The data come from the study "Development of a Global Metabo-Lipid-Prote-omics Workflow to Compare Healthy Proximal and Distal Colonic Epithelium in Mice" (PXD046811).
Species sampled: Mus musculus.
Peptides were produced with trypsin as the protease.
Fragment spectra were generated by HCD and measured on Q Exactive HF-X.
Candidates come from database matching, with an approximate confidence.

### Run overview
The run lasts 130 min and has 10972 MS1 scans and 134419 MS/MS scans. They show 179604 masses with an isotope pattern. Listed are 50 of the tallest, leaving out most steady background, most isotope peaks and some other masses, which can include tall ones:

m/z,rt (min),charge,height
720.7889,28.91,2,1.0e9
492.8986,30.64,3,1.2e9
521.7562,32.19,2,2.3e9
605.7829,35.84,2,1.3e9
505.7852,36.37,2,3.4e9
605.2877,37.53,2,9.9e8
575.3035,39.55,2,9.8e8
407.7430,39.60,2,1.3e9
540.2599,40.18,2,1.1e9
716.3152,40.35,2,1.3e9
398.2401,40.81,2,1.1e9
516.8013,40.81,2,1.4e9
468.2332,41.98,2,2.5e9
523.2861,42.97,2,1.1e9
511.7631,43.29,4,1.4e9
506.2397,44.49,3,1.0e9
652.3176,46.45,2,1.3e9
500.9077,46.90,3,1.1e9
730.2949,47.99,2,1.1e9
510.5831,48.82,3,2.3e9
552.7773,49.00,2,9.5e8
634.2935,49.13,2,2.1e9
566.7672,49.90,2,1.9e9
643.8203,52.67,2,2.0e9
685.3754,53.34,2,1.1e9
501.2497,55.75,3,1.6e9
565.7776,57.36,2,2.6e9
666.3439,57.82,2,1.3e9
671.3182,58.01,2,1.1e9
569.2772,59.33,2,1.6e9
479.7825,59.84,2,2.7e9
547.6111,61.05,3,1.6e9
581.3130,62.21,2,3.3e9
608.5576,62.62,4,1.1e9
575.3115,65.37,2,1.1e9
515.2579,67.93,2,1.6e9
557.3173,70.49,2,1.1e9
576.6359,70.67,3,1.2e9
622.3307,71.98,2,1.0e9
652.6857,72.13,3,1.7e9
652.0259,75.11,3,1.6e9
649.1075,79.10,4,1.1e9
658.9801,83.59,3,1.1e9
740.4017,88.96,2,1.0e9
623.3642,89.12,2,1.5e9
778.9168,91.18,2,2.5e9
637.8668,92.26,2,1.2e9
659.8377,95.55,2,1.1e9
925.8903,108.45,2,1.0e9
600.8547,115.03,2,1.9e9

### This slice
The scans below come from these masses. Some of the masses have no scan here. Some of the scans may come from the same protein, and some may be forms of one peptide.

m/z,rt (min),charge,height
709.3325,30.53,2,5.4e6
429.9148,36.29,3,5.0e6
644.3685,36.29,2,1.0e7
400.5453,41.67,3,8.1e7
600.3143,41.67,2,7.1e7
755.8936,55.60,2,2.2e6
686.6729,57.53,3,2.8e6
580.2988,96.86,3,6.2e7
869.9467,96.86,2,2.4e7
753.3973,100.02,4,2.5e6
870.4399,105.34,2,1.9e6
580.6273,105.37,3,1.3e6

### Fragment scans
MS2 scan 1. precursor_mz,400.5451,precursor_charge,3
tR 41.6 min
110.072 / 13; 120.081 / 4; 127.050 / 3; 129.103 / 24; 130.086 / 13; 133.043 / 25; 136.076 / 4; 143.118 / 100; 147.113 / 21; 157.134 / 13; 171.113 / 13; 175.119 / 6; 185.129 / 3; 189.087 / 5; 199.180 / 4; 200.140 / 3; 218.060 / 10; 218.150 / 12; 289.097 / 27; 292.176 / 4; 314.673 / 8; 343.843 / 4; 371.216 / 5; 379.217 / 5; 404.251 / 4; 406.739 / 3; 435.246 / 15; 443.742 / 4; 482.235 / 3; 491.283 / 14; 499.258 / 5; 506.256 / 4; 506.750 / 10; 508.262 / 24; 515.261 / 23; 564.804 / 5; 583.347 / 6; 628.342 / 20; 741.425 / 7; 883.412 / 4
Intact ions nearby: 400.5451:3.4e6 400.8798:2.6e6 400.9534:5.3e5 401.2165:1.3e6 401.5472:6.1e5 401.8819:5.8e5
Interpreted peaks: immonium H = 110.07 | y(1)-H2O = 129.10 | y(1)-NH3 = 130.09 | immonium C(cam) = 133.04 | a(2) = 143.12 | y(1) = 147.11 | int(AI-CO) = 157.13 | b(2) = 171.11 | int(AI) = 185.13 | y(2)-H2O = 200.14 | int(C[+57.0215]G) = 218.06 | y(2) = 218.15 | int(C[+57.0215]GA) = 289.10 | y(6)^2+ = 314.67 | y(10)^3+ = 343.84 | y(7)^2+ = 371.22 | y(4) = 404.25 | y(8)^2+ = 406.74 | y(9)^2+ = 435.25 | y(5) = 491.28 | y(10)-H2O^2+ = 506.26 | y(10)-NH3^2+ = 506.75 | y(10)^2+ = 515.26 | y(6) = 628.34 | y(7) = 741.43 | b(9) = 883.41
Sequence: GLC[+57.0215]GAIHSSVAK
Confidence in the match: very strong, 99%
Protein: ATP synthase F(1) complex subunit gamma, mitochondrial (Atp5f1c, Q91VR2)

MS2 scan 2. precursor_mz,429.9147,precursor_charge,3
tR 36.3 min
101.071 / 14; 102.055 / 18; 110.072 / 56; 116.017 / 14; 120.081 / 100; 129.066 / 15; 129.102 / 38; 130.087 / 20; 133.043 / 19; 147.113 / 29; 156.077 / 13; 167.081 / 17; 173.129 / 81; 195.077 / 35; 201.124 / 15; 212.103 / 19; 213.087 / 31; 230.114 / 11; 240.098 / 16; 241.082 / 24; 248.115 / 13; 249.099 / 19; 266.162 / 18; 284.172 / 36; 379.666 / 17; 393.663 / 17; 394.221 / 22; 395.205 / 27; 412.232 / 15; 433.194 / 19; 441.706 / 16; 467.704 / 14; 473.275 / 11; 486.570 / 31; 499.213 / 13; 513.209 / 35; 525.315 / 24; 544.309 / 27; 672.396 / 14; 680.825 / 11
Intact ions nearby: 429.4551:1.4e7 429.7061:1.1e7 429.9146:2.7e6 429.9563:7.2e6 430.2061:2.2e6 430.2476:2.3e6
Interpreted peaks: immonium Q = 101.07 | immonium E = 102.06 | y(1)-H2O = 129.10 | y(1)-NH3 = 130.09 | y(1) = 147.11 | a(2) = 173.13 | b(2) = 201.12 | y(9)^2+ = 473.28 | y(11)^2+ = 544.31
Sequence: SLAAATGKQELAK
Confidence in the match: strong, 90%
Protein: Somatostatin (Sst, P60041)

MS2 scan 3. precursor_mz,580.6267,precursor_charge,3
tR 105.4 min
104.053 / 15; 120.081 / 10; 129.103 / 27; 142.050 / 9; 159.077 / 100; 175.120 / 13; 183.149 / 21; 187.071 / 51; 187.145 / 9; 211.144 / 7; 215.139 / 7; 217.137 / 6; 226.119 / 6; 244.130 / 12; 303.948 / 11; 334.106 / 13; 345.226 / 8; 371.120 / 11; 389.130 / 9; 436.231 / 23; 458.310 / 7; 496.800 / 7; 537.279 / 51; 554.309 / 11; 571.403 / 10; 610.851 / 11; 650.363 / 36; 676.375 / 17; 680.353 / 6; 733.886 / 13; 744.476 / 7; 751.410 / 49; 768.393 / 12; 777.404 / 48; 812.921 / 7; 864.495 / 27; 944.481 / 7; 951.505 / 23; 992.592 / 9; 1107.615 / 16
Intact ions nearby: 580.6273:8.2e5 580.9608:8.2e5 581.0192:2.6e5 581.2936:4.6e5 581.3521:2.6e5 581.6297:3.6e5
Interpreted peaks: immonium M = 104.05 | immonium F = 120.08 | a(2) = 159.08 | y(1) = 175.12 | b(2) = 187.07 | int(LT-CO) = 187.15 | int(LT) = 215.14 | int(DK) = 244.13 | int(SDM) = 334.11 | b(4)-H2O = 371.12 | b(4) = 389.13 | y(3) = 436.23 | y(8)^2+ = 496.80 | y(4) = 537.28 | y(9)^2+ = 554.31 | y(10)^2+ = 610.85 | y(5) = 650.36 | y(11)^2+ = 676.38 | y(12)^2+ = 733.89 | y(6) = 751.41 | y(13)-H2O^2+ = 768.39 | y(13)^2+ = 777.40 | y(14)^2+ = 812.92 | y(7) = 864.50 | y(8) = 992.59 | y(9) = 1107.62
Sequence: N[+0.9840]ASDMIDKLTLTFNR
Confidence in the match: very strong, 98%
Protein: ATP synthase F(1) complex subunit gamma, mitochondrial (Atp5f1c, Q91VR2)

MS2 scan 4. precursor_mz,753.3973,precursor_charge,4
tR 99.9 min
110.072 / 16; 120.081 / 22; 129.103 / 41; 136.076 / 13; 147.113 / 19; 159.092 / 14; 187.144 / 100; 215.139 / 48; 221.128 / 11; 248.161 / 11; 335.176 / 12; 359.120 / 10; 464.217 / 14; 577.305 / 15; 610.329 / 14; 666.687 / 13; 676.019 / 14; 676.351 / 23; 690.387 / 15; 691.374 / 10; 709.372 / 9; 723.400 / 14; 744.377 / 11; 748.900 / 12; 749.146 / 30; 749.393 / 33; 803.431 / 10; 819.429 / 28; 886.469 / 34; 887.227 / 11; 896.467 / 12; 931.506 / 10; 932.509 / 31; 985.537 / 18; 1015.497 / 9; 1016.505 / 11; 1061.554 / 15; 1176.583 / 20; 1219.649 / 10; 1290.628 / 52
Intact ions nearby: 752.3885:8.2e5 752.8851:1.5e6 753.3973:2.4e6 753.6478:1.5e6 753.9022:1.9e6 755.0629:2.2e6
Interpreted peaks: immonium H = 110.07 | immonium F = 120.08 | y(1)-H2O = 129.10 | immonium Y = 136.08 | y(1) = 147.11 | immonium W = 159.09 | y(2) = 248.16 | y(10)^2+ = 610.33 | b(18)^3+ = 676.02 | b(18)^3+ M+1 = 676.35 | y(6) = 723.40 | prec-H2O^4+ = 748.90 | prec-NH3^4+ = 749.15 | prec-NH3^4+ M+1 = 749.39 | b(15)^2+ = 803.43 | y(7) = 886.47 | b(16)^2+ = 896.47 | y(15)^2+ = 931.51 | y(8) = 985.54 | y(10) = 1219.65
Sequence: KGVLETFSGTETNKIWPHVYSFLQTK
Confidence in the match: strong, 90%
Protein: GTP:AMP phosphotransferase AK3, mitochondrial (Ak3, Q9WTP7)
Probably co-isolated: TLNDELEIIEGMK (2+), giving b(2) = 215.14 | y(3) = 335.18 | y(4) = 464.22 | y(5) = 577.31 | y(6) = 690.39 | y(7) = 819.43 | y(8) = 932.51 | y(9) = 1061.55 | y(10) = 1176.58 | y(11) = 1290.63

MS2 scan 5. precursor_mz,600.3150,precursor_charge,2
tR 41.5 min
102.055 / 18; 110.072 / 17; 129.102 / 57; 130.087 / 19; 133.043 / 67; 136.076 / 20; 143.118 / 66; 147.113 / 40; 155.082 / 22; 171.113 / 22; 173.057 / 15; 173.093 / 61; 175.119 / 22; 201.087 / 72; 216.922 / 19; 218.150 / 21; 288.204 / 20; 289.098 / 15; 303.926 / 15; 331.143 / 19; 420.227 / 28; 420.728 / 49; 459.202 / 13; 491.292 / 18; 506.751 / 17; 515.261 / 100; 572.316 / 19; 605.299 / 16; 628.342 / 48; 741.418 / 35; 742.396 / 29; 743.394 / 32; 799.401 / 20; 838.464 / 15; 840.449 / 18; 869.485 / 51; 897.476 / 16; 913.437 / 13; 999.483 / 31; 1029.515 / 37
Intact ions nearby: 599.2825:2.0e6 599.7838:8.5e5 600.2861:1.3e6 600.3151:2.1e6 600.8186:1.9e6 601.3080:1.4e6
The same neutral mass as scan 1, in a different charge state and at about the same time. The peaks in common include that scan's b(2), y(1), y(2), y(6) and y(10)^2+.
Interpreted peaks: immonium H = 110.07 | y(1)-H2O = 129.10 | y(1)-NH3 = 130.09 | immonium C(cam) = 133.04 | a(2) = 143.12 | y(1) = 147.11 | b(2) = 171.11 | y(2) = 218.15 | int(C[+57.0215]GA) = 289.10 | b(3) = 331.14 | b(5) = 459.20 | y(10)-NH3^2+ = 506.75 | y(10)^2+ = 515.26 | y(6) = 628.34 | y(9) = 869.49 | y(10) = 1029.52
Sequence: GLC[+57.0215]GAIHSSVAK
Confidence in the match: very strong, 99%
Protein: ATP synthase F(1) complex subunit gamma, mitochondrial (Atp5f1c, Q91VR2)

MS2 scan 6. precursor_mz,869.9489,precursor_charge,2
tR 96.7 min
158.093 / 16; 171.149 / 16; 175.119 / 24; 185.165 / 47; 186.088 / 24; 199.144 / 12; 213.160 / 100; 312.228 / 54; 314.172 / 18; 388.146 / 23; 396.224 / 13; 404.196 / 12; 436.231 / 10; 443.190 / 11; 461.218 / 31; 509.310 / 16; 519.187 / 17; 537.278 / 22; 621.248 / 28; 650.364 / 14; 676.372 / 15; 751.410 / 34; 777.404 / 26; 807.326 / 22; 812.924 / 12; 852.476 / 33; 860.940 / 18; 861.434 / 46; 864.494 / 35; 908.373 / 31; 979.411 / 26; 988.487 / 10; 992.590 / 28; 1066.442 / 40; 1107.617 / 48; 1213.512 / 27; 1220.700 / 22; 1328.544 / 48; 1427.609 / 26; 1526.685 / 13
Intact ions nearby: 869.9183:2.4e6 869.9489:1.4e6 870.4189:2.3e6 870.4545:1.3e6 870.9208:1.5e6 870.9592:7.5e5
Relative to scan 3, the neutral mass is about 0.98 Da lighter. Shared peaks include that scan's y(5), y(6), y(7), y(8), y(9), y(11)^2+, y(13)^2+ and y(14)^2+. Moved by the same mass: scan 3's b(4) to 388.15.
Interpreted peaks: a(2) = 158.09 | y(1) = 175.12 | b(2) = 186.09 | b(4) = 388.15 | y(3) = 436.23 | b(5) = 519.19 | y(4) = 537.28 | y(5) = 650.36 | y(11)^2+ = 676.37 | y(6) = 751.41 | y(13)^2+ = 777.40 | y(14)^2+ = 812.92 | prec-H2O^2+ = 860.94 | prec-NH3^2+ = 861.43 | y(7) = 864.49 | y(8) = 992.59 | y(9) = 1107.62 | y(10) = 1220.70
Sequence: NASDMIDKLTLTFNR
Confidence in the match: very strong, 99%
Protein: ATP synthase F(1) complex subunit gamma, mitochondrial (Atp5f1c, Q91VR2)
Probably co-isolated: LVVVDFSATWC[+57.0215]GPC[+57.0215]K (2+), giving b(2) = 213.16 | b(3) = 312.23 | y(3) = 404.20 | y(4) = 461.22 | y(5) = 621.25 | y(6) = 807.33 | y(7) = 908.37 | y(8) = 979.41 | y(9) = 1066.44 | y(10) = 1213.51 | y(11) = 1328.54 | y(12) = 1427.61 | y(13) = 1526.69

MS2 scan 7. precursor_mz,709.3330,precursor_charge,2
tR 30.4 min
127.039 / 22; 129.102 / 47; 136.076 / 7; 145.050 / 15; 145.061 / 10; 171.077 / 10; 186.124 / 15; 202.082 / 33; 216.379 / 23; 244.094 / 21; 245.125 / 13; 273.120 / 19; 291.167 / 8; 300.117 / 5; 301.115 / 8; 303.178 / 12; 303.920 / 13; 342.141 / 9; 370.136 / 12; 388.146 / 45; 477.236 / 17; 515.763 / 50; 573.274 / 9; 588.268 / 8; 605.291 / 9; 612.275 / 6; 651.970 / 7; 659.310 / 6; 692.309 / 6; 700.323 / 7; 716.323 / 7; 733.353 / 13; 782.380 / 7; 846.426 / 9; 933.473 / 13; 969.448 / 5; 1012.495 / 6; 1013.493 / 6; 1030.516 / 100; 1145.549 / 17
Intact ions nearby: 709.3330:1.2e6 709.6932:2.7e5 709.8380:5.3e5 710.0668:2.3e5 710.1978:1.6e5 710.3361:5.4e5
Interpreted peaks: y(1)-H2O = 129.10 | b(2) = 145.06 | b(3) = 202.08 | int(GAD) = 244.09 | a(4) = 245.13 | b(4) = 273.12 | y(3) = 291.17 | int(DPS) = 300.12 | int(GGAD) = 301.12 | b(5)-H2O = 370.14 | b(5) = 388.15 | y(5) = 477.24 | y(10)^2+ = 515.76 | y(11)^2+ = 573.27 | y(6)-NH3 = 588.27 | y(6) = 605.29 | prec-H2O^2+ = 700.32 | y(7)-NH3 = 716.32 | y(7) = 733.35 | y(8) = 846.43 | y(9) = 933.47 | y(10)-H2O = 1012.50 | y(10)-NH3 = 1013.49 | y(10) = 1030.52 | y(11) = 1145.55
Sequence: SGGADPSLQQGEGSK
Confidence in the match: very strong, 99%
Protein: Signal recognition particle 19 kDa protein (Srp19, Q9D104)

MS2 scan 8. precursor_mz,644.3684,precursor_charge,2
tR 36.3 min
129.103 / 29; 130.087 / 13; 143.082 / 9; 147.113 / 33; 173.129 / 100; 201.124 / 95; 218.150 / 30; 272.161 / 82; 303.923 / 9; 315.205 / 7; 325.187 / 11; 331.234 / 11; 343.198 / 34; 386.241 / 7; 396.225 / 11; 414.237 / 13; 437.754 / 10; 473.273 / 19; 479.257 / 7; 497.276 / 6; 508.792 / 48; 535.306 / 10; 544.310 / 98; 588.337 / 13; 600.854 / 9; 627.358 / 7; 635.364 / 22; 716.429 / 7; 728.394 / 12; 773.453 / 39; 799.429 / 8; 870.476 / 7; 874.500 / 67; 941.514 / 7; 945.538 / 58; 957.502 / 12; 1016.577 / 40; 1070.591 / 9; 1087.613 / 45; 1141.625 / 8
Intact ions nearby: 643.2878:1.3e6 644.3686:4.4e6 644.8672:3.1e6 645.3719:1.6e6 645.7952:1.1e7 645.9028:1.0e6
Same neutral mass as scan 2, at another charge and at about the same time. Recurring here: that scan's b(2), y(1), y(9)^2+ and y(11)^2+.
Interpreted peaks: y(1)-H2O = 129.10 | y(1)-NH3 = 130.09 | int(AA) = 143.08 | y(1) = 147.11 | a(2) = 173.13 | b(2) = 201.12 | y(2) = 218.15 | b(3) = 272.16 | a(4) = 315.21 | b(4)-H2O = 325.19 | y(3) = 331.23 | b(4) = 343.20 | a(5) = 386.24 | b(5)-H2O = 396.23 | b(5) = 414.24 | y(8)^2+ = 437.75 | y(9)^2+ = 473.27 | b(10)^2+ = 479.26 | b(6)-H2O = 497.28 | y(10)^2+ = 508.79 | y(11)-H2O^2+ = 535.31 | y(11)^2+ = 544.31 | y(5) = 588.34 | y(12)^2+ = 600.85 | prec-H2O^2+ = 635.36 | y(6) = 716.43 | y(7) = 773.45 | y(8) = 874.50 | y(9) = 945.54 | b(10) = 957.50 | y(10) = 1016.58 | b(11) = 1070.59 | y(11) = 1087.61 | b(12) = 1141.63
Sequence: SLAAATGKQELAK
Confidence in the match: very strong, 99%
Protein: Somatostatin (Sst, P60041)

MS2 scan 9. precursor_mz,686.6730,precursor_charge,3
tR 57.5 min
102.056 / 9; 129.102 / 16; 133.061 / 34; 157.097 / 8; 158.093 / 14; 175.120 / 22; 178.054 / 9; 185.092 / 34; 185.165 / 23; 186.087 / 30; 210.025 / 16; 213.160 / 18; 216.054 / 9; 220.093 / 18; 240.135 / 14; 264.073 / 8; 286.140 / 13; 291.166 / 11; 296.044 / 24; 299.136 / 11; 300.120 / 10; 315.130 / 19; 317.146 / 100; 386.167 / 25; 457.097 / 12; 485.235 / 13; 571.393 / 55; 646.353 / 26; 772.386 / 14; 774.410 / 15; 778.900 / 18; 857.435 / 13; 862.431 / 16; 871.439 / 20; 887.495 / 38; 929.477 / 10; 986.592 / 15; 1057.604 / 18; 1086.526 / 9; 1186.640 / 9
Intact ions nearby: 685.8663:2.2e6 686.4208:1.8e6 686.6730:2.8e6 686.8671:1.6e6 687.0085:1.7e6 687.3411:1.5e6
Interpreted peaks: immonium E = 102.06 | y(1) = 133.06 | a(2) = 185.17 | b(2) = 213.16 | y(2) = 220.09 | int(TPS) = 286.14 | y(3)-H2O = 299.14 | y(3)-NH3 = 300.12 | y(3) = 317.15 | b(13)^2+ = 772.39 | b(15)-H2O^2+ = 862.43 | b(15)^2+ = 871.44 | b(8) = 929.48
Sequence: IVEKADSWVEKEEPTPSN
Confidence in the match: strong, 90%
Protein: Cell cycle and apoptosis regulator protein 2 (Ccar2, Q8VDP4)
Probably co-isolated: NAEAVLQGQGLSGK (2+), giving b(2) = 186.09 | y(3) = 291.17 | b(3) = 315.13 | b(4) = 386.17 | b(5) = 485.24 | y(7) = 646.35 | y(8) = 774.41 | y(9) = 887.50 | y(11) = 1057.60 | y(12) = 1186.64

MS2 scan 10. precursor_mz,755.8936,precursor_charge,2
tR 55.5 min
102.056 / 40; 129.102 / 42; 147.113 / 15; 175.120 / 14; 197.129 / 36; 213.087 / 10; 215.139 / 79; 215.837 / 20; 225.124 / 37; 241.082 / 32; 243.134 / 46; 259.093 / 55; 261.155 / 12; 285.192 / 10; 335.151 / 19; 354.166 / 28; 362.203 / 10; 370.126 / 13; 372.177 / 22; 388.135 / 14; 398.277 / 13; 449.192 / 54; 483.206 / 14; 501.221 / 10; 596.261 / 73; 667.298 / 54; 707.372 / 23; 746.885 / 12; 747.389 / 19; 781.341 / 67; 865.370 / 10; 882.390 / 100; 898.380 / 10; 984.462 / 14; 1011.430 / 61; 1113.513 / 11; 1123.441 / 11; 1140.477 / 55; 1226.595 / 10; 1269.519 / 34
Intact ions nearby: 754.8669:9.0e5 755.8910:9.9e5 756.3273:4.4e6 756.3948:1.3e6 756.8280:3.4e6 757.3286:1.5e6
Interpreted peaks: immonium E = 102.06 | y(1)-H2O = 129.10 | y(1) = 147.11 | y(2) = 261.16 | b(3) = 285.19 | y(3) = 362.20 | b(4) = 398.28 | prec-H2O^2+ = 746.89 | prec-H2O^2+ M+1 = 747.39 | y(9) = 984.46 | y(10) = 1113.51 | y(11) = 1226.60
Sequence: KGVLETFSGTETNK
Confidence in the match: strong, 90%
Protein: GTP:AMP phosphotransferase AK3, mitochondrial (Ak3, Q9WTP7)
Probably co-isolated: ELEEETNAFNC[+57.0215]R (2+), giving y(1) = 175.12 | b(2) = 243.13 | y(2) = 335.15 | b(3) = 372.18 | y(3) = 449.19 | b(4) = 501.22 | y(4) = 596.26 | y(5) = 667.30 | y(6) = 781.34 | y(7) = 882.39 | y(8) = 1011.43 | y(9) = 1140.48 | y(10) = 1269.52

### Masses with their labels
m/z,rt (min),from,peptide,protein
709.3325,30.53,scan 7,SGGADPSLQQGEGSK,Srp19
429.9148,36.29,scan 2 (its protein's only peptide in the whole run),SLAAATGKQELAK,Sst (rests on one peptide)
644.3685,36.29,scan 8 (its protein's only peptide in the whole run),SLAAATGKQELAK,Sst (rests on one peptide)
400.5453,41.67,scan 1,GLC[+57.0215]GAIHSSVAK,Atp5f1c
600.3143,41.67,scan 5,GLC[+57.0215]GAIHSSVAK,Atp5f1c
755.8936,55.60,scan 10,KGVLETFSGTETNK,Ak3
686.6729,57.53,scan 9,IVEKADSWVEKEEPTPSN,Ccar2
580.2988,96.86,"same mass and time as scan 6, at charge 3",NASDMIDKLTLTFNR,Atp5f1c
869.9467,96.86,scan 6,NASDMIDKLTLTFNR,Atp5f1c
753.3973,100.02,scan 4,KGVLETFSGTETNKIWPHVYSFLQTK,Ak3
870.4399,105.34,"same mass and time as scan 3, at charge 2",N[+0.9840]ASDMIDKLTLTFNR,Atp5f1c
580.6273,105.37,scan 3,N[+0.9840]ASDMIDKLTLTFNR,Atp5f1c

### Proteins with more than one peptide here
- Scans 1, 3, 5 and 6: 2 peptides of ATP synthase F(1) complex subunit gamma, mitochondrial (Atp5f1c, Q91VR2). These scans cover residues 101-112 and 263-277 of its 298 residues.
- Scans 4 and 10: 2 peptides of GTP:AMP phosphotransferase AK3, mitochondrial (Ak3, Q9WTP7). These scans cover residues 190-215 of its 227 residues.